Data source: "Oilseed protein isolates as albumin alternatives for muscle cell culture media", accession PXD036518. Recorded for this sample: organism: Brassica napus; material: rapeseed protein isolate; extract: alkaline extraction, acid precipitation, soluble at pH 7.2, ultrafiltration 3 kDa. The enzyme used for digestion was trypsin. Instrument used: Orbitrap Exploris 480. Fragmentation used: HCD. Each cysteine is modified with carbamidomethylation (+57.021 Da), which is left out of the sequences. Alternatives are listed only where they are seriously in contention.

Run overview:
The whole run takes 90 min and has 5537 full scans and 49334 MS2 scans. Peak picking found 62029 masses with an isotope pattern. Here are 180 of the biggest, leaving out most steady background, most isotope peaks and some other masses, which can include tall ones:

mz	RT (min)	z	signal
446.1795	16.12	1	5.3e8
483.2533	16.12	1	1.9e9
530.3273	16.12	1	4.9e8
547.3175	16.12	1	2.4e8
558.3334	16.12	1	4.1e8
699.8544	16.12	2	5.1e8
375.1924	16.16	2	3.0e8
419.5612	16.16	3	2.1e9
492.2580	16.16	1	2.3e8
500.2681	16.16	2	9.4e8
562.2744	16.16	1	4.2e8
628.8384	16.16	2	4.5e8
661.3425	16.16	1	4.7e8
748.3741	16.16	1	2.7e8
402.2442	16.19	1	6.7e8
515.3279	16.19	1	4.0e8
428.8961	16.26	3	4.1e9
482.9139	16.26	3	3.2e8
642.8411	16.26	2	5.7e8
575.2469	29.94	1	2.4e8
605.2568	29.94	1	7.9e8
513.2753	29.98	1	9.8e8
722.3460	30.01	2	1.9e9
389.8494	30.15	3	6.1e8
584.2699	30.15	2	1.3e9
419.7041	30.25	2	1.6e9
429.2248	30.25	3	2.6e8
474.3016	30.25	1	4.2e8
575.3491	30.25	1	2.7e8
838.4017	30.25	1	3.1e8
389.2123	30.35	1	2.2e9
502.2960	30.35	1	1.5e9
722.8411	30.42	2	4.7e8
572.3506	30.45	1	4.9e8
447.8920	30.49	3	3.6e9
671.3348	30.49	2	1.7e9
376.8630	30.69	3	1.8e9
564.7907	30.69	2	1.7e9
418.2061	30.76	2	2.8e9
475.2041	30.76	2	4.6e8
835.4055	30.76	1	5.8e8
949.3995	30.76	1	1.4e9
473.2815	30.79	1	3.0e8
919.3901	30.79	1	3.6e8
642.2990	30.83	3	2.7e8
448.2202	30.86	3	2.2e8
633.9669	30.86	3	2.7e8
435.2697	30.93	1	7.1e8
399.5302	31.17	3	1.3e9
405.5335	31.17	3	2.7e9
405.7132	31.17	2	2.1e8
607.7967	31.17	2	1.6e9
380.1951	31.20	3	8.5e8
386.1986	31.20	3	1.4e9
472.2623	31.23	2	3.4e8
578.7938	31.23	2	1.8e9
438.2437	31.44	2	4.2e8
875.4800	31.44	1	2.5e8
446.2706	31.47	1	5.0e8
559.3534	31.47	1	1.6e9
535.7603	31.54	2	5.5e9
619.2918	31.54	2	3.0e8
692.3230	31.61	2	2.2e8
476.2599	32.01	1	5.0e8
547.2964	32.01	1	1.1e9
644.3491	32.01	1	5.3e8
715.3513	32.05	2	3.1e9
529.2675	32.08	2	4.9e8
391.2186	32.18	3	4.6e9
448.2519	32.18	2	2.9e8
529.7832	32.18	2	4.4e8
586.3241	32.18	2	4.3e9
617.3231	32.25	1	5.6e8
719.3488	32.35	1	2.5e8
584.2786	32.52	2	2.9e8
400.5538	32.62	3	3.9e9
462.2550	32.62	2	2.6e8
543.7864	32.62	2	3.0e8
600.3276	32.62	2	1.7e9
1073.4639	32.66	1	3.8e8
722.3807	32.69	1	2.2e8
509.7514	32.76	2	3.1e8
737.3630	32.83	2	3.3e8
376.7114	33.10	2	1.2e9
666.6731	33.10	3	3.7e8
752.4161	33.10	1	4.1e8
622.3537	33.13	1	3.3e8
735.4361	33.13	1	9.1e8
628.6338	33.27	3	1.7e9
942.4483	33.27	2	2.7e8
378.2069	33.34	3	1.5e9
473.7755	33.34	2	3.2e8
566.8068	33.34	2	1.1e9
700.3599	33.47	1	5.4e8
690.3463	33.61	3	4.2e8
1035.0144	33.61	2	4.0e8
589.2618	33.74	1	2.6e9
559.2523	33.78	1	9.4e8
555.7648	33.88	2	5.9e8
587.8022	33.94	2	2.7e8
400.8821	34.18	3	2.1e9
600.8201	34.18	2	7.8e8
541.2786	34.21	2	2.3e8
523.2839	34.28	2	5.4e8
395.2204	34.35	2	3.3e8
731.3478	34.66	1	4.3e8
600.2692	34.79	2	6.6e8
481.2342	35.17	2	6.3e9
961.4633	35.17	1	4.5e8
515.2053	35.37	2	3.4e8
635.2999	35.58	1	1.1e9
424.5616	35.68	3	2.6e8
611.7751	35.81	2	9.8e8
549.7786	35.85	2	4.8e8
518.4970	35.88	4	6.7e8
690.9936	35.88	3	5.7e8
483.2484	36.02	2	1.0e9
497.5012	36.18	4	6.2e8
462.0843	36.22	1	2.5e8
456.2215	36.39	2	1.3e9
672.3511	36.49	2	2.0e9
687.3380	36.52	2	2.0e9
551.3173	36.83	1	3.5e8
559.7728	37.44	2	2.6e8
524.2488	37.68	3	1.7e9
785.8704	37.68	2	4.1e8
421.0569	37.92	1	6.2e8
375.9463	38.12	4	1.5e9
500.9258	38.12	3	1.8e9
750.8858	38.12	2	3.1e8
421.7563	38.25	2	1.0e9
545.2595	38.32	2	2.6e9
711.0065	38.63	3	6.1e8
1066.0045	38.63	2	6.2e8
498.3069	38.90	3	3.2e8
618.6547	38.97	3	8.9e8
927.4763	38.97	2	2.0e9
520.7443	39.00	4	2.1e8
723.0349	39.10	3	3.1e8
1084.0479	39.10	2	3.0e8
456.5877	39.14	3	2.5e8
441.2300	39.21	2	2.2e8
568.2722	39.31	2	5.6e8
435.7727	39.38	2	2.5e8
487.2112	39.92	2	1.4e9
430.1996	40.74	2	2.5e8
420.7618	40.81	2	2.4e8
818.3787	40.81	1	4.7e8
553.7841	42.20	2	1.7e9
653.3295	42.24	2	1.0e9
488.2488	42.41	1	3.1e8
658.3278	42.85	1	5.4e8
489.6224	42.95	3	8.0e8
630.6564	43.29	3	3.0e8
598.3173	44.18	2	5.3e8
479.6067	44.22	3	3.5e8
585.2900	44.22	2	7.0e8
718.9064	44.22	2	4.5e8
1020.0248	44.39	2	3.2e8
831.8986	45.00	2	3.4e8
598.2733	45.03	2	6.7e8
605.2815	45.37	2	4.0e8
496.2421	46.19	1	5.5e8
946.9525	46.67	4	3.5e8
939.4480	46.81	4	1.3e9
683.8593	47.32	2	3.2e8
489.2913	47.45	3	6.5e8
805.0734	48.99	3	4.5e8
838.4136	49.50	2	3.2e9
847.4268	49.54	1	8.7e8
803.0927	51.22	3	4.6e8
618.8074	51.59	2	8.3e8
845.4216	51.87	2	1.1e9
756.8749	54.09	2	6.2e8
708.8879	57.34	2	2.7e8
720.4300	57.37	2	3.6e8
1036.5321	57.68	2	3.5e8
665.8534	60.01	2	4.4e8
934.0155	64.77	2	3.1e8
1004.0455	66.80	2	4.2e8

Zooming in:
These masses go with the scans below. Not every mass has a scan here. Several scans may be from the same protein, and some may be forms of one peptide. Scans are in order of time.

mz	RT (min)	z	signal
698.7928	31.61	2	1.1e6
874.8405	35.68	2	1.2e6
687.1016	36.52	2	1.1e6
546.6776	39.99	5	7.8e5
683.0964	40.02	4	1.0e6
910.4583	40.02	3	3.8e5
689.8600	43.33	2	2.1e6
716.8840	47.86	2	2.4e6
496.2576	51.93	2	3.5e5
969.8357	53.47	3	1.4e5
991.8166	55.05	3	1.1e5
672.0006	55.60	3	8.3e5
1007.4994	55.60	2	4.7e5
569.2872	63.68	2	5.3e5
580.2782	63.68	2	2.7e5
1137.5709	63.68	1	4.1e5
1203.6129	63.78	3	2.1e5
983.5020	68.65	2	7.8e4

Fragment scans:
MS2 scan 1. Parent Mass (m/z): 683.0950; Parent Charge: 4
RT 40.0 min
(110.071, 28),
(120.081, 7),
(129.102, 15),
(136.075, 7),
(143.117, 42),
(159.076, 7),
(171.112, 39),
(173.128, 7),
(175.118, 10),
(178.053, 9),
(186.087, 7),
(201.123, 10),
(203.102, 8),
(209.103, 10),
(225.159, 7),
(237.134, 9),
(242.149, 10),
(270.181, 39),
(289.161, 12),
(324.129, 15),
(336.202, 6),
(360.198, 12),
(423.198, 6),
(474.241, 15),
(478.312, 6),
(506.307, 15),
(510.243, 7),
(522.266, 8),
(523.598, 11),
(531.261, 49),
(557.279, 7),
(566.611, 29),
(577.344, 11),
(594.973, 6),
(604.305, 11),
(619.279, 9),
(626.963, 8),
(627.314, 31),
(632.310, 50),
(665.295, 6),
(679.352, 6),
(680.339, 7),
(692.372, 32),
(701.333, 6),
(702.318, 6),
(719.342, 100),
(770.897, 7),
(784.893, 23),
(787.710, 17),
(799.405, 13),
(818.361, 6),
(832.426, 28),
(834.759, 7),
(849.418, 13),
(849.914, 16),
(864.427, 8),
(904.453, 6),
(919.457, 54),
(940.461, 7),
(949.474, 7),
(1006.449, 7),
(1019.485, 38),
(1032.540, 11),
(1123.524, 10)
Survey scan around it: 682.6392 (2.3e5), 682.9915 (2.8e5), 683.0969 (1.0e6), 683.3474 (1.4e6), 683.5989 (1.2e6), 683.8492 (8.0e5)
Proposed peptide: AVVVHADPDDLGKGGHELSLSTGNAGGR (99%)
Protein: superoxide dismutase (HID58_083764, A0ABQ7YE71)
Fragment assignments: imm(H) at 110.071; a2 at 143.117; internal-TG at 159.076; b2 at 171.112; internal-LS-CO at 173.128; y1 at 175.118; internal-NA at 186.087; internal-LS at 201.123; internal-HA at 209.103; internal-VH at 237.134; b3 at 270.181; y3 at 289.161; internal-HAD at 324.129; internal-VVH at 336.202; y4 at 360.198; internal-VHAD at 423.198; y5 at 474.241; a5 at 478.312; b5 at 506.307; b10^2 at 510.243; b16^3 at 523.598; y6 at 531.261; b17^3 at 566.611; b6 at 577.344; b18^3 at 604.305; y7 at 632.310; b7 at 692.372; y8-H2O at 701.333; y8-NH3 at 702.318; y8 at 719.342; y16^2 at 770.897; b16^2 at 784.893; y24^3 at 787.710; y17^2 at 799.405; y9 at 832.426; b17^2 at 849.418; b17^2 M+1 at 849.914; b9 at 904.453; y10 at 919.457; b19-H2O^2 at 940.461; b19^2 at 949.474; b10 at 1019.485; y11 at 1032.540

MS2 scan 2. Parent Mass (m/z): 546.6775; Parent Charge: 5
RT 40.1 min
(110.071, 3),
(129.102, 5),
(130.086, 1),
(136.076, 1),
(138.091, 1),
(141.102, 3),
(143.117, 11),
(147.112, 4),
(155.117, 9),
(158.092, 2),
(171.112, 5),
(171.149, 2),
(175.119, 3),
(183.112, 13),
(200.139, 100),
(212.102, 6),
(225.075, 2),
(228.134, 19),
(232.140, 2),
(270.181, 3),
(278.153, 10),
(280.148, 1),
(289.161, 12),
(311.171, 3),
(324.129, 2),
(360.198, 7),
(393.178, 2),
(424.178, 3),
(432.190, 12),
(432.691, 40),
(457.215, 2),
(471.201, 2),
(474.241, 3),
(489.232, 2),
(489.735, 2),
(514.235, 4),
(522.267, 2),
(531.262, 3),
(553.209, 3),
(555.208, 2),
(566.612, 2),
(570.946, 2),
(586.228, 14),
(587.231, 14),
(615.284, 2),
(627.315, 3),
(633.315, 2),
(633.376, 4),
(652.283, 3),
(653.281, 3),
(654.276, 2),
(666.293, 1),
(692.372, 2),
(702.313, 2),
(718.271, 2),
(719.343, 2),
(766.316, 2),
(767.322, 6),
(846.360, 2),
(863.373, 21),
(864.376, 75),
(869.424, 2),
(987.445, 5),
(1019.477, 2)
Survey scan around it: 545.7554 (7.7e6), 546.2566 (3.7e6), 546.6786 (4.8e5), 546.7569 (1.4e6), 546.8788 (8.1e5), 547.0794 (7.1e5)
The same neutral mass as scan 1, at another charge and at about the same time. The peaks in common include that scan's b10, b17^3, y1, y3, y4, y5, y6 and y8.
Proposed peptide: AVVVHADPDDLGKGGHELSLSTGNAGGR (90%)
Protein: superoxide dismutase (HID58_083764, A0ABQ7YE71)
Fragment assignments: imm(H) at 110.071; a2 at 143.117; y1-NH3 at 158.092; b2 at 171.112; y1 at 175.119; y2 at 232.140; b3 at 270.181; y3 at 289.161; y4 at 360.198; y5-NH3 at 457.215; y5 at 474.241; y6-NH3 at 514.235; y6 at 531.262; b17^3 at 566.612; y7-NH3 at 615.284; b19^3 at 633.315; b7 at 692.372; y8-NH3 at 702.313; y8 at 719.343; b10 at 1019.477

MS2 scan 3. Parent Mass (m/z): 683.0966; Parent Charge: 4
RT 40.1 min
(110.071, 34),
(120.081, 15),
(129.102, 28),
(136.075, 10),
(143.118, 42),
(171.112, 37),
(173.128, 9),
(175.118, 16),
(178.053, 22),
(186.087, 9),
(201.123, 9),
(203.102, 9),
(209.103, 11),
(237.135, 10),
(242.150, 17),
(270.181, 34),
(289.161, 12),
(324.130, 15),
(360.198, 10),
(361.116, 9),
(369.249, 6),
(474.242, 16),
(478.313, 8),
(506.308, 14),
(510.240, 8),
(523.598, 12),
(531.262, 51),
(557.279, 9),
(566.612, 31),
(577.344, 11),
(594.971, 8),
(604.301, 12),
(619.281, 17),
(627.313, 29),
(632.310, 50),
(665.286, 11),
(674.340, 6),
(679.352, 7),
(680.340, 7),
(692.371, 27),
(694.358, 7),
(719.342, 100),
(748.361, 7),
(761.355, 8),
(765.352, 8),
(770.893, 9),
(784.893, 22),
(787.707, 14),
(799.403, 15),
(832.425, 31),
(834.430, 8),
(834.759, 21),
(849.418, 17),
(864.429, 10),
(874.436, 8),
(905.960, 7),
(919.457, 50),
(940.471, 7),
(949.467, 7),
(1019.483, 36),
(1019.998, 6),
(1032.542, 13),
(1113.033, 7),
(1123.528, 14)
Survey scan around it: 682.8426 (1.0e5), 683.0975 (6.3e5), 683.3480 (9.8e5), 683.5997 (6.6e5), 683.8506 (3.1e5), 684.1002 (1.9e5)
The same neutral mass as scan 2, at another charge and at about the same time. Recurring here: scan 2's b10, b17^3, y1, y3, y4, y5, y6 and y8.
Proposed peptide: AVVVHADPDDLGKGGHELSLSTGNAGGR (99%)
Protein: superoxide dismutase (HID58_083764, A0ABQ7YE71)
Fragment assignments: imm(H) at 110.071; a2 at 143.118; b2 at 171.112; internal-LS-CO at 173.128; y1 at 175.118; internal-NA at 186.087; internal-LS at 201.123; internal-HA at 209.103; internal-VH at 237.135; b3 at 270.181; y3 at 289.161; internal-HAD at 324.130; y4 at 360.198; b4 at 369.249; y5 at 474.242; a5 at 478.313; b5 at 506.308; b10^2 at 510.240; b16^3 at 523.598; y6 at 531.262; b17^3 at 566.612; b6 at 577.344; b18^3 at 604.301; y7 at 632.310; b7 at 692.371; y8 at 719.342; y16^2 at 770.893; b16^2 at 784.893; y24^3 at 787.707; y17^2 at 799.403; y9 at 832.425; b17^2 at 849.418; b18^2 at 905.960; y10 at 919.457; b19-H2O^2 at 940.471; b19^2 at 949.467; b10 at 1019.483; y11 at 1032.542

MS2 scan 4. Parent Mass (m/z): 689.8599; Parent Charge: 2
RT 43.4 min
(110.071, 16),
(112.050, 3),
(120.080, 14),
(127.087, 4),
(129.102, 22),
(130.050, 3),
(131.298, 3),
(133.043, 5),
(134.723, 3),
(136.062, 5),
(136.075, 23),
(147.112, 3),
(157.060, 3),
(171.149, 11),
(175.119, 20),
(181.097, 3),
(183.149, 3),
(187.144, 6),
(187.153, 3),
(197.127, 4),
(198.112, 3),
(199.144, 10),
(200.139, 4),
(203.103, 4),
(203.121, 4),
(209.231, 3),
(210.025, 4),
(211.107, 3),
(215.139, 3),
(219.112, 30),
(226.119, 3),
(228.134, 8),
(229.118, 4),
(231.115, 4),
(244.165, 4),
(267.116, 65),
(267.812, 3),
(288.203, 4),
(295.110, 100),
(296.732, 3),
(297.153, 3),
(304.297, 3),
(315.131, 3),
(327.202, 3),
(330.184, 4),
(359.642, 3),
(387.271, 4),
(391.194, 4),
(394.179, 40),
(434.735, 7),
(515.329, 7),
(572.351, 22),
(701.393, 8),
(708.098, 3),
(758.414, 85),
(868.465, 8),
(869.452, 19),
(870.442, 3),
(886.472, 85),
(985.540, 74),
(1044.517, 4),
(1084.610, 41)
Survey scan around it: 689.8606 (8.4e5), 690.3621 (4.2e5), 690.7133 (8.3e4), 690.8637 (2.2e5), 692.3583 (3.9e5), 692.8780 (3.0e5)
Proposed peptide: YMVVQGEGGAVIR (99%)
Protein: a variant or close relative of Profilin (HID58_073974, A0ABQ7YH67)
Fragment assignments: imm(Y) at 136.075; internal-VV-CO at 171.149; y1 at 175.119; internal-VV at 199.144; internal-VQ-CO at 200.139; internal-MV-CO at 203.121; internal-VQ at 228.134; internal-MV at 231.115; a2 at 267.116; y2 at 288.203; b2 at 295.110; internal-QGE at 315.131; internal-VVQ at 327.202; internal-MVV at 330.184; y3 at 387.271; b3 at 394.179; y9-H2O^2 at 434.735; y5 at 515.329; y6 at 572.351; y7 at 701.393; y8 at 758.414; y9-H2O at 868.465; y9-NH3 at 869.452; y9 at 886.472; y10 at 985.540; y11 at 1084.610

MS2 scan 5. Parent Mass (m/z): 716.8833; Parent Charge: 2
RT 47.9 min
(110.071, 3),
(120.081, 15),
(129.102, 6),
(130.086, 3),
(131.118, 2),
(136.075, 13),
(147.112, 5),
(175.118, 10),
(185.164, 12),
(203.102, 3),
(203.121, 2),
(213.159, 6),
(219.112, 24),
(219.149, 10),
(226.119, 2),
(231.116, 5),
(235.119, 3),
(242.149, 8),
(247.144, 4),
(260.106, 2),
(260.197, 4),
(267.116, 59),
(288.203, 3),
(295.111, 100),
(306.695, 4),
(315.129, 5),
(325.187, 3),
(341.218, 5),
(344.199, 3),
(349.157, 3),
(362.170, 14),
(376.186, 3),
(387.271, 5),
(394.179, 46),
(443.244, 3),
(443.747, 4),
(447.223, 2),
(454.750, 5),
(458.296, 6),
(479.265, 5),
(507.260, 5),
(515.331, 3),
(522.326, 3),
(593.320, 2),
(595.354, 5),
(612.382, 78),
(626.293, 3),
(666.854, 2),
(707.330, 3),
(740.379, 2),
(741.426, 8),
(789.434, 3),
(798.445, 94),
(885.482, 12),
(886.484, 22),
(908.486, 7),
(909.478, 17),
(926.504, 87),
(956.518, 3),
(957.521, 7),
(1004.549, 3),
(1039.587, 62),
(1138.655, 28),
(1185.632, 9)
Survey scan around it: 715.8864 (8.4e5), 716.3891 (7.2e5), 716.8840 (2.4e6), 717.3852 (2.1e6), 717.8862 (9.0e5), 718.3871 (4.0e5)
Proposed peptide: YMVIQGEPGAVIR (99%)
Protein: Profilin (HID58_073974, A0ABQ7YH67) (or a close relative)
Fragment assignments: imm(Y) at 136.075; y1 at 175.118; internal-VI-CO at 185.164; internal-MV-CO at 203.121; internal-VI at 213.159; internal-PGA at 226.119; internal-MV at 231.116; internal-IQ at 242.149; a2 at 267.116; y2 at 288.203; b2 at 295.111; y6^2 at 306.695; internal-QGE at 315.129; internal-PGAV at 325.187; internal-VIQ at 341.218; internal-MVI at 344.199; y3 at 387.271; b3 at 394.179; y9-H2O^2 at 454.750; a4 at 479.265; b4 at 507.260; y5 at 515.331; y6-NH3 at 595.354; y6 at 612.382; y7 at 741.426; y8 at 798.445; y9-H2O at 908.486; y9-NH3 at 909.478; y9 at 926.504; y10 at 1039.587; y11 at 1138.655
Probably co-isolated: VFDLAPHEYVLK (2+, m/z 715.89): y1 at 147.112; b2 at 247.144; y2 at 260.197; b3 at 362.170; y4 at 522.326; y7 at 885.482; y8 at 956.518

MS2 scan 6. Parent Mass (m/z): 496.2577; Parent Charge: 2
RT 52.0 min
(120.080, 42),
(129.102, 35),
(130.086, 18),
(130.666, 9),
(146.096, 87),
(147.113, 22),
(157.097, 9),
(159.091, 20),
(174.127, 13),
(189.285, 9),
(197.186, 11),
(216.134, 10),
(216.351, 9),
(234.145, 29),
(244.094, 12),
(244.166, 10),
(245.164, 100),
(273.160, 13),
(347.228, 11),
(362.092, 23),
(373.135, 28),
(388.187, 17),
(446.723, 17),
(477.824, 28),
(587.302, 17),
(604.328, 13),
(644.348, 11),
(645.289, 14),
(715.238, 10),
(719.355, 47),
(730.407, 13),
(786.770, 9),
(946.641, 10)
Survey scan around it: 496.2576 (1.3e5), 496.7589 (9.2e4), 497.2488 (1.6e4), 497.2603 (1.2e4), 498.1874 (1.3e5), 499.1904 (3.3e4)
Proposed peptide: KSGENEISK (70%)
Protein: Probable disease resistance RPP8-like protein 2 (LOC107903580, A0A1U8J4A3, Gossypium hirsutum), if the peptide is right
Fragment assignments: y1-H2O at 129.102; y1-NH3 at 130.086; y1 at 147.113; b2 at 216.134; y2 at 234.145; a3 at 245.164; b3 at 273.160; y3 at 347.228; internal-ENE at 373.135; b6 at 645.289; y6 at 719.355

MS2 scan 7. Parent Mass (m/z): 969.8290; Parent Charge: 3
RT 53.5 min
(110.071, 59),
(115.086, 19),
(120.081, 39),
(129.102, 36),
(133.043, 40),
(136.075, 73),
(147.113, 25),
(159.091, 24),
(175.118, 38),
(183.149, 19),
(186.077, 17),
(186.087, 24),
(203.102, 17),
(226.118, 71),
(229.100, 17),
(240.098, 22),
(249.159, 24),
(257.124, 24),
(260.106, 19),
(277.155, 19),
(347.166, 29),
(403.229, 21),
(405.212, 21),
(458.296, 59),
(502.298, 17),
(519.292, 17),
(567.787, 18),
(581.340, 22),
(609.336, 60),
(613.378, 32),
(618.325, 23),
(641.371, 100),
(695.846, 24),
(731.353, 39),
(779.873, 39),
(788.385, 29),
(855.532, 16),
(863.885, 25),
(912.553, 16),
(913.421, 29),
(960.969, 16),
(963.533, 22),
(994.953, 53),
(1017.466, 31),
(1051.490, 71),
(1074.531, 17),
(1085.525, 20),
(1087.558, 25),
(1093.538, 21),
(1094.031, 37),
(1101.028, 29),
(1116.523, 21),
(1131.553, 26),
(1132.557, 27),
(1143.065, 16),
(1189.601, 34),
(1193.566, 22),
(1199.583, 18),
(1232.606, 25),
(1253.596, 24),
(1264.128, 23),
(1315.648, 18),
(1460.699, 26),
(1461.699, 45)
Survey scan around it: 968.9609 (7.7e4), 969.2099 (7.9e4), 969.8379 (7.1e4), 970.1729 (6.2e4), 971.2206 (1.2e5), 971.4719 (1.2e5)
Proposed peptide: KTTQALVIGIYEEPMTGGQCNLVVER as its M+1 isotope (90%)
Protein: Profilin (HID58_073974, A0ABQ7YH67)
Fragment assignments: imm(C(cam)) at 133.043; imm(Y) at 136.075; y1 at 175.118; y3 at 403.229; y4 at 502.298; b8 at 855.532; b9 at 912.553; y18-H2O^2 at 1017.466; y9 at 1074.531; y10 at 1131.553; y20^2 at 1132.557; y11 at 1232.606; y13 at 1460.699; y13 M+1 at 1461.699

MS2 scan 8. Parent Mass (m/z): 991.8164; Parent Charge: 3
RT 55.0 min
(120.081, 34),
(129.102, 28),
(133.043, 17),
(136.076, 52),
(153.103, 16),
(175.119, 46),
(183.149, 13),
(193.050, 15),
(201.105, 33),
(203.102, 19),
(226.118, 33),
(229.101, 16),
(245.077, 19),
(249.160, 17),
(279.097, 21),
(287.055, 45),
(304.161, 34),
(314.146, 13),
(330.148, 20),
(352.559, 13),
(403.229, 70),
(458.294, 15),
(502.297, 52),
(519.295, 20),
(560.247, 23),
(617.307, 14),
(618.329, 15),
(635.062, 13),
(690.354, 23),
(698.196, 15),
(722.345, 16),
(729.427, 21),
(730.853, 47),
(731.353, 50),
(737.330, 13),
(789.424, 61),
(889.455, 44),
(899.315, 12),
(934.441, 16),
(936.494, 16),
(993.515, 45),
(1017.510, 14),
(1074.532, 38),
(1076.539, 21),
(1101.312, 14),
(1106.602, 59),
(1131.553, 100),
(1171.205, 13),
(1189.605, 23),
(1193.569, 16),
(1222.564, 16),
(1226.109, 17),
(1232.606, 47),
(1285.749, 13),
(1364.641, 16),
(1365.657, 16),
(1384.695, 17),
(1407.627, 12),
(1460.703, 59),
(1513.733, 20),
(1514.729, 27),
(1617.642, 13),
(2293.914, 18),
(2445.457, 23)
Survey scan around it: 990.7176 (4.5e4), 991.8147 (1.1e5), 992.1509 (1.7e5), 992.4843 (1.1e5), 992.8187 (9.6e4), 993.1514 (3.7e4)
Proposed peptide: KTNQAFVFGIYDEPMTGGQCNLVVER (99%)
Protein: a variant or close relative of Profilin (HID58_073974, A0ABQ7YH67)
Fragment assignments: imm(F) at 120.081; imm(C(cam)) at 133.043; imm(Y) at 136.076; y1 at 175.119; internal-PM-CO at 201.105; internal-PM at 229.101; internal-DE at 245.077; internal-YD at 279.097; y2 at 304.161; internal-NQA at 314.146; internal-PMT at 330.148; y3 at 403.229; y4 at 502.297; b6 at 690.354; y13-NH3^2 at 722.345; y6 at 729.427; y13^2 at 730.853; y13^2 M+1 at 731.353; b7 at 789.424; y7 at 889.455; b8 at 936.494; b9 at 993.515; y8 at 1017.510; y9 at 1074.532; b10 at 1106.602; y10 at 1131.553; y11 at 1232.606; b12 at 1384.695; y13 at 1460.703; b13 at 1513.733; b13 M+1 at 1514.729

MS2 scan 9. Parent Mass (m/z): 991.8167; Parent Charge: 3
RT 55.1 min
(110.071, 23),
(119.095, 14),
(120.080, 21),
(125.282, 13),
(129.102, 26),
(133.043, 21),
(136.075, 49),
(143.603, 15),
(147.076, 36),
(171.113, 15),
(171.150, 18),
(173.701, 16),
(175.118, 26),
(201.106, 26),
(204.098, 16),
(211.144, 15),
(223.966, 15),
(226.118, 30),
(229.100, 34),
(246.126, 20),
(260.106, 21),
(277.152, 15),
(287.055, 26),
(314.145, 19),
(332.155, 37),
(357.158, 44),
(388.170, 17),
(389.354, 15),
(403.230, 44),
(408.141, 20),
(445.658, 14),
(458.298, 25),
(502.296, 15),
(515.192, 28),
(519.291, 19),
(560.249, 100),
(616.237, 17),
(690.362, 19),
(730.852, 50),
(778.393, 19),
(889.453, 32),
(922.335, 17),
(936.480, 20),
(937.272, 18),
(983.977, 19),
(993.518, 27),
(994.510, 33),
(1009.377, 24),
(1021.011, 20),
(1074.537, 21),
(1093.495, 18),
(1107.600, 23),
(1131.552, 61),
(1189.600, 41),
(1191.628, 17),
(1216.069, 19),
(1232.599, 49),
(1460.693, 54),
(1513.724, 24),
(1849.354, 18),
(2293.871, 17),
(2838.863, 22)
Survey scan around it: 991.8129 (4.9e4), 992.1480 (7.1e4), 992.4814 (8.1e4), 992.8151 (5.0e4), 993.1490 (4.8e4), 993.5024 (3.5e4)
The same precursor as scan 8 and at about the same time. Shared peaks include that scan's y3, y4, y7, y9, y10, y11, y13 and y13^2.
Proposed peptide: KTNQAFVFGIYDEPMTGGQCNLVVER (90%)
Protein: a variant or close relative of Profilin (HID58_073974, A0ABQ7YH67)
Fragment assignments: imm(F) at 120.080; imm(C(cam)) at 133.043; imm(Y) at 136.075; y1 at 175.118; internal-NQA at 314.145; y3 at 403.230; internal-YDE at 408.141; y4 at 502.296; b6 at 690.362; y13^2 at 730.852; y7 at 889.453; b8 at 936.480; b9 at 993.518; y9 at 1074.537; y10 at 1131.552; y21^2 at 1216.069; y11 at 1232.599; y13 at 1460.693; b13 at 1513.724

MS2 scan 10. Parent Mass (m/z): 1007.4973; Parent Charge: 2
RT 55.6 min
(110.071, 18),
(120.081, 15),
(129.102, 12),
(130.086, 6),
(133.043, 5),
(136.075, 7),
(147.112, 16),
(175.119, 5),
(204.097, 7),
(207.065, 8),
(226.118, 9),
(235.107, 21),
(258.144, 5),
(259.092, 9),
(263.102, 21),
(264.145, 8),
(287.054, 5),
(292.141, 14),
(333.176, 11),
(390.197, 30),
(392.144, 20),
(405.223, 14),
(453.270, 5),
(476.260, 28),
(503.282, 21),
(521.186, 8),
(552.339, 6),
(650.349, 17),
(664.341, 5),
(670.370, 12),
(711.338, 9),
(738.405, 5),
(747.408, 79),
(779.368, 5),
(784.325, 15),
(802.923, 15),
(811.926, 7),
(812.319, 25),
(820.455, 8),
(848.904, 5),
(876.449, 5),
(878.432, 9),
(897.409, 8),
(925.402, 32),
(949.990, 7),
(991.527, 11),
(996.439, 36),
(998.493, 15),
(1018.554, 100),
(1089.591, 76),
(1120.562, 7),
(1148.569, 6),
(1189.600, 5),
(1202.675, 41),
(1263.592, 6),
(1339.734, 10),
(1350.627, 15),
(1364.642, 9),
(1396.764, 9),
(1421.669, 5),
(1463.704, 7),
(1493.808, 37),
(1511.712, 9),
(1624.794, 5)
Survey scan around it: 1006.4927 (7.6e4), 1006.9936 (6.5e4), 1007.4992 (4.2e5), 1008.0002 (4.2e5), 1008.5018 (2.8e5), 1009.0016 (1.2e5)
Proposed peptide: DFEEPGHLAPTGLFLGGEK (99%)
Protein: a variant or close relative of Profilin (HID58_073974, A0ABQ7YH67)
Fragment assignments: imm(H) at 110.071; imm(F) at 120.081; y1-H2O at 129.102; y1-NH3 at 130.086; y1 at 147.112; a2 at 235.107; y2-H2O at 258.144; internal-EE at 259.092; b2 at 263.102; internal-PGH at 292.141; y3 at 333.176; y4 at 390.197; b3 at 392.144; internal-PGHL at 405.223; internal-PGHLA at 476.260; y5 at 503.282; b4 at 521.186; y6 at 650.349; y13^2 at 670.370; y15-H2O^2 at 738.405; y15^2 at 747.408; a7 at 784.325; y16-H2O^2 at 802.923; y16^2 at 811.926; b7 at 812.319; y8 at 820.455; y17^2 at 876.449; a8 at 897.409; b8 at 925.402; y18^2 at 949.990; b9 at 996.439; prec-H2O^2 at 998.493; y10 at 1018.554; y11 at 1089.591; y12 at 1202.675; y13 at 1339.734; b13 at 1364.642; y14 at 1396.764; y15 at 1493.808; b14 at 1511.712; b15 at 1624.794

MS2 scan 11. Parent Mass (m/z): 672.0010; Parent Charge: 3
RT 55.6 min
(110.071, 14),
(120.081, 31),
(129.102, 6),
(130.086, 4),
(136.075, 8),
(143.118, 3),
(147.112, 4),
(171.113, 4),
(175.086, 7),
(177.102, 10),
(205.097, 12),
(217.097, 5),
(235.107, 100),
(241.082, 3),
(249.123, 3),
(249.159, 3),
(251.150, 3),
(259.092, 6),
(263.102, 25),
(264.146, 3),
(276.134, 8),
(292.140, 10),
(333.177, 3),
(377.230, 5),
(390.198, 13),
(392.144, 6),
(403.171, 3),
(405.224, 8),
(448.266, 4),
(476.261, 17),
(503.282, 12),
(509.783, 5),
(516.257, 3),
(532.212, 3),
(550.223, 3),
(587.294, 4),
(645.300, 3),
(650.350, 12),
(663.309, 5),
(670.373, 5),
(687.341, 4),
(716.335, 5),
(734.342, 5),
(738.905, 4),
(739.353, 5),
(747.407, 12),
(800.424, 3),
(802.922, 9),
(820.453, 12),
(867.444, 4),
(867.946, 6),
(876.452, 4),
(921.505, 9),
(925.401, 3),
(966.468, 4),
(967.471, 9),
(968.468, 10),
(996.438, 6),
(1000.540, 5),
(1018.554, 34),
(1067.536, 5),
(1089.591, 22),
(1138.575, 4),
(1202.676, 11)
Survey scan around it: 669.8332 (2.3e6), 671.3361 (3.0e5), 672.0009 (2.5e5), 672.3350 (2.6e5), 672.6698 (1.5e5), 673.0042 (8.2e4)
The same neutral mass as scan 10, in a different charge state and at about the same time. The peaks in common include that scan's y6, y8, y10, y11, y12, y13^2, y15^2 and y17^2.
Proposed peptide: DFEEPGHLAPTGLFLGGEK (99%)
Protein: a variant or close relative of Profilin (HID58_073974, A0ABQ7YH67)
Fragment assignments: imm(H) at 110.071; imm(F) at 120.081; y1-H2O at 129.102; y1-NH3 at 130.086; internal-GL-CO at 143.118; y1 at 147.112; internal-GL at 171.113; a2 at 235.107; internal-EE-H2O at 241.082; internal-HL at 251.150; internal-EE at 259.092; b2 at 263.102; internal-PGH at 292.140; y3 at 333.177; y4 at 390.198; b3 at 392.144; internal-PGHL at 405.224; internal-PGHLA at 476.261; y5 at 503.282; y10^2 at 509.783; y6 at 650.350; y13^2 at 670.373; y15^2 at 747.407; y16-H2O^2 at 802.922; y8 at 820.453; y17-H2O^2 at 867.444; y17-NH3^2 at 867.946; y17^2 at 876.452; y9 at 921.505; b8 at 925.401; b9 at 996.438; y10-H2O at 1000.540; y10 at 1018.554; y11 at 1089.591; y12 at 1202.676

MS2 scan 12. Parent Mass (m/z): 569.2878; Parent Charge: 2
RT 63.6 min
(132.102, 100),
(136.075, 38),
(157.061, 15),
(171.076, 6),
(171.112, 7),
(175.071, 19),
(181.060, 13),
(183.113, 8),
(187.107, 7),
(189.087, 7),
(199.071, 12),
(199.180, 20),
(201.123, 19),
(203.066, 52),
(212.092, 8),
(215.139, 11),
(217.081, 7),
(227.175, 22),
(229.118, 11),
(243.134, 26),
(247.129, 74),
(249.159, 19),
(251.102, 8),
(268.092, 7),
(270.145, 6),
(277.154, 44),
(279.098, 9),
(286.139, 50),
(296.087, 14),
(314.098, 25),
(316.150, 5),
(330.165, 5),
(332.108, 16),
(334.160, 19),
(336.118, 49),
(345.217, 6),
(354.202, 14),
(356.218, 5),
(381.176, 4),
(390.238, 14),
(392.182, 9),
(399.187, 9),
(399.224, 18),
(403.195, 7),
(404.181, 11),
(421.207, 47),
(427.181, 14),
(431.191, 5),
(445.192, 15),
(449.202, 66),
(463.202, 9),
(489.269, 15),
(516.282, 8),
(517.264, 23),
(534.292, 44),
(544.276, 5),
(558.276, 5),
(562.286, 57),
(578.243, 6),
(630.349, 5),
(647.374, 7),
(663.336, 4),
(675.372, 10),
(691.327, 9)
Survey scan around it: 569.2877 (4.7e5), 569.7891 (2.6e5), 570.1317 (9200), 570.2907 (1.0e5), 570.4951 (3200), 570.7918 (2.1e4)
Proposed peptide: LGDYLIESDL (99%)
Protein: Profilin (HID58_073974, A0ABQ7YH67)
Fragment assignments: y1 at 132.102; imm(Y) at 136.075; b2 at 171.112; y2-H2O at 229.118; y2 at 247.129; b3 at 286.139; internal-ESD-H2O at 314.098; y3-H2O at 316.150; internal-IES at 330.165; internal-ESD at 332.108; y3 at 334.160; internal-GDY at 336.118; internal-LIE at 356.218; internal-YLI at 390.238; internal-DYL at 392.182; a4 at 421.207; b4-H2O at 431.191; y4-H2O at 445.192; b4 at 449.202; y4 at 463.202; a5 at 534.292; b5-H2O at 544.276; y5-H2O at 558.276; b5 at 562.286; a6 at 647.374; b6 at 675.372

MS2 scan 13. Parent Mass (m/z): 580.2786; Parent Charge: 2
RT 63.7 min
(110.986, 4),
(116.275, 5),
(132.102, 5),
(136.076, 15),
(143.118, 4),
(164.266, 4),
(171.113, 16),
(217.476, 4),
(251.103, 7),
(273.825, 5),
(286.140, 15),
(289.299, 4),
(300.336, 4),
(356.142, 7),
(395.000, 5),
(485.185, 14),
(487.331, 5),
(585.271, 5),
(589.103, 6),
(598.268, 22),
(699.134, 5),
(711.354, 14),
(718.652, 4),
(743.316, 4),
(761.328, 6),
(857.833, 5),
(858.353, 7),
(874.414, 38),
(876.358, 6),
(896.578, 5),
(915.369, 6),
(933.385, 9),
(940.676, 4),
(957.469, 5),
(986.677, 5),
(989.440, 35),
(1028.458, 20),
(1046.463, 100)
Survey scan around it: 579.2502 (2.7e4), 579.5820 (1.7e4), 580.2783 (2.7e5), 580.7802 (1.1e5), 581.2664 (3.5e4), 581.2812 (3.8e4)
Compared with scan 12, this peptide measures about 21.98 Da heavier. The peaks in common include scan 12's b2, b3 and y1. Moved by the same mass: scan 12's y3 to 356.142, y4 to 485.185.
Proposed peptide: LGDYLIESDL with a sodium ion in place of a proton (+21.982 Da); the site is not settled (90%)
Protein: Profilin (HID58_073974, A0ABQ7YH67)
Fragment assignments: y1 at 132.102; imm(Y) at 136.076; a2 at 143.118; b2 at 171.113; y2-H2O at 251.103; b3 at 286.140; y3 at 356.142; y4 at 485.185; y5 at 598.268; y6 at 711.354; y7 at 874.414; y8 at 989.440; b9 at 1028.458; y9 at 1046.463

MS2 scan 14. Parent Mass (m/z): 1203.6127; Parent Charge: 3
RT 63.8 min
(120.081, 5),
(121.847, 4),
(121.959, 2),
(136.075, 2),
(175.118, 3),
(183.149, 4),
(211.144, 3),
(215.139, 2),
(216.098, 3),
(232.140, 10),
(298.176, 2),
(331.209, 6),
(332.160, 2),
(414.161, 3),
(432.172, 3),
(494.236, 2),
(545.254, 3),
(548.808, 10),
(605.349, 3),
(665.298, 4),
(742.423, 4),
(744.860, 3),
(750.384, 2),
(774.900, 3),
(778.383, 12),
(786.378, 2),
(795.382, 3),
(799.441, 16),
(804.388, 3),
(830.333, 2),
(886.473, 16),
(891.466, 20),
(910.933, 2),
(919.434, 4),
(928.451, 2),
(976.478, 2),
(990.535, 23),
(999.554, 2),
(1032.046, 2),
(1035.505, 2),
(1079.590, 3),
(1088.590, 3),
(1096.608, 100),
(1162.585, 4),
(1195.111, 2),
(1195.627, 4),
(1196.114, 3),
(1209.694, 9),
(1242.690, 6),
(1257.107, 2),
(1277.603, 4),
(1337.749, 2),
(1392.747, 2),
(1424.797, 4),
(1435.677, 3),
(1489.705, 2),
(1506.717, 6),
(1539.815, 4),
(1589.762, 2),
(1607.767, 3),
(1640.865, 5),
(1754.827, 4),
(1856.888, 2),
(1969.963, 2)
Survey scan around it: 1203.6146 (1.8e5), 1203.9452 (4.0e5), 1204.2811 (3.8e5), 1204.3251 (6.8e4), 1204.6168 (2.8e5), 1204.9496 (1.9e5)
Proposed peptide: HAGDLGNIIVGDDGTATFTITDSQIPLSGPNSIVGR (99%)
Protein: superoxide dismutase (HID58_083764, A0ABQ7YE71)
Fragment assignments: imm(F) at 120.081; y1 at 175.118; internal-IP-CO at 183.149; internal-IP at 211.144; internal-TI at 215.139; internal-SQ at 216.098; y2 at 232.140; internal-PLS at 298.176; y3 at 331.209; internal-TDSQ at 432.172; b5 at 494.236; y11^2 at 548.808; y12^2 at 605.349; b7 at 665.298; y7 at 742.423; b16-H2O^2 at 744.860; a8 at 750.384; b8 at 778.383; b17-H2O^2 at 795.382; y8 at 799.441; b17^2 at 804.388; y9 at 886.473; b9 at 891.466; b19-H2O^2 at 919.434; b19^2 at 928.451; b20-NH3^2 at 976.478; b10 at 990.535; y10 at 999.554; b21^2 at 1035.505; y11-NH3 at 1079.590; y11 at 1096.608; b12 at 1162.585; y12 at 1209.694; b25^2 at 1257.107; b13 at 1277.603; y13 at 1337.749; y14 at 1424.797; b15 at 1435.677; b16 at 1506.717; y15 at 1539.815; b17-H2O at 1589.762; b17 at 1607.767; y16 at 1640.865; b18 at 1754.827

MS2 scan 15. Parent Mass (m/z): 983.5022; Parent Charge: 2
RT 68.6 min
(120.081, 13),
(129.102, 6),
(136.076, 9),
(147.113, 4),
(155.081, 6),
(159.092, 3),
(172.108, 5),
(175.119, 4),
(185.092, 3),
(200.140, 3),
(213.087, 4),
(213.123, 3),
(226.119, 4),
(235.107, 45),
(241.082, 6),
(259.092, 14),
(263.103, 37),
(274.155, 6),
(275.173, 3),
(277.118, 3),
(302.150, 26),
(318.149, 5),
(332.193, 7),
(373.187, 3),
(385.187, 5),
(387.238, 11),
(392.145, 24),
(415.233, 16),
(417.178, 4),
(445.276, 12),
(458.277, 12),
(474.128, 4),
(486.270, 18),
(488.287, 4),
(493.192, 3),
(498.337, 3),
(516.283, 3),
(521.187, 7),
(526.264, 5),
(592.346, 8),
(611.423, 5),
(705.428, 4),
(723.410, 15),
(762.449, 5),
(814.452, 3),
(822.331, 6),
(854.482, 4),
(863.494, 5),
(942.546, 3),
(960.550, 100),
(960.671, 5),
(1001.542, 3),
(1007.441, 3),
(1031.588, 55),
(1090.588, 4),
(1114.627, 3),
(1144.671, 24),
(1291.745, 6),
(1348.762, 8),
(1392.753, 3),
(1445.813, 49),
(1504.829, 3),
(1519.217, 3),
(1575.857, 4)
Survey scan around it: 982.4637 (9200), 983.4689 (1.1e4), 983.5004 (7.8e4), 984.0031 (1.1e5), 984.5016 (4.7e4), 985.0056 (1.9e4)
Proposed peptide: DFEEPGFLAPTGLFLGGAK (99%)
Protein: Profilin (HID58_073974, A0ABQ7YH67)
Fragment assignments: imm(F) at 120.081; y1-H2O at 129.102; y1 at 147.113; internal-PG at 155.081; y2-H2O at 200.140; a2 at 235.107; internal-EE-H2O at 241.082; internal-EE at 259.092; b2 at 263.103; y3 at 275.173; internal-FE at 277.118; internal-PGF at 302.150; y4 at 332.193; b3 at 392.145; internal-PGFL at 415.233; y5 at 445.276; internal-PGFLA at 486.270; a4 at 493.192; internal-PTGLF at 516.283; b4 at 521.187; y6 at 592.346; y7 at 705.428; y15^2 at 723.410; y8 at 762.449; b7 at 822.331; y9 at 863.494; y10-H2O at 942.546; y10 at 960.550; y11 at 1031.588; y12 at 1144.671; y13 at 1291.745; y14 at 1348.762; y15 at 1445.813

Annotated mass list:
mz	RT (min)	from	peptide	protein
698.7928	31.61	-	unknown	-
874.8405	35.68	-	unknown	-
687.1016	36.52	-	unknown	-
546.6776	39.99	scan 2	AVVVHADPDDLGKGGHELSLSTGNAGGR	superoxide dismutase (A0ABQ7YE71)
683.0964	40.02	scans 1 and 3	AVVVHADPDDLGKGGHELSLSTGNAGGR	superoxide dismutase (A0ABQ7YE71)
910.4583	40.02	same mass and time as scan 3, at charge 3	AVVVHADPDDLGKGGHELSLSTGNAGGR	superoxide dismutase (A0ABQ7YE71)
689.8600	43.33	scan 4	YMVVQGEGGAVIR	a variant or close relative of Profilin (A0ABQ7YH67)
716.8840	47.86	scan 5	YMVIQGEPGAVIR	Profilin (A0ABQ7YH67) (or a close relative)
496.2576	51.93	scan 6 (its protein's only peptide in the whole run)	KSGENEISK (uncertain)	Probable disease resistance RPP8-like protein 2 (A0A1U8J4A3), if the peptide is right (rests on one peptide)
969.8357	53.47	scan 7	KTTQALVIGIYEEPMTGGQCNLVVER as its M+1 isotope	Profilin (A0ABQ7YH67)
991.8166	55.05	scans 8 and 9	KTNQAFVFGIYDEPMTGGQCNLVVER	a variant or close relative of Profilin (A0ABQ7YH67)
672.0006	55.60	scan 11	DFEEPGHLAPTGLFLGGEK	a variant or close relative of Profilin (A0ABQ7YH67)
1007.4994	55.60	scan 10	DFEEPGHLAPTGLFLGGEK	a variant or close relative of Profilin (A0ABQ7YH67)
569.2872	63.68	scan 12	LGDYLIESDL	Profilin (A0ABQ7YH67)
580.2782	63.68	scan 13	LGDYLIESDL plus a sodium ion in place of a proton (+21.982 Da), site not determined	Profilin (A0ABQ7YH67)
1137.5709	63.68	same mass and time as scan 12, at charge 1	LGDYLIESDL	Profilin (A0ABQ7YH67)
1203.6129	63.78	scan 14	HAGDLGNIIVGDDGTATFTITDSQIPLSGPNSIVGR	superoxide dismutase (A0ABQ7YE71)
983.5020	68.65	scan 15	DFEEPGFLAPTGLFLGGAK	Profilin (A0ABQ7YH67)

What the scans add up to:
- Scans 1, 2, 3 and 14: 2 peptides of superoxide dismutase (HID58_083764, A0ABQ7YE71). These scans cover residues 133-196 of its 206 residues.
- Scans 4, 5, 7, 8, 9, 10, 11, 12, 13 and 15: 7 peptides of Profilin (HID58_073974, A0ABQ7YH67) or of its close relatives.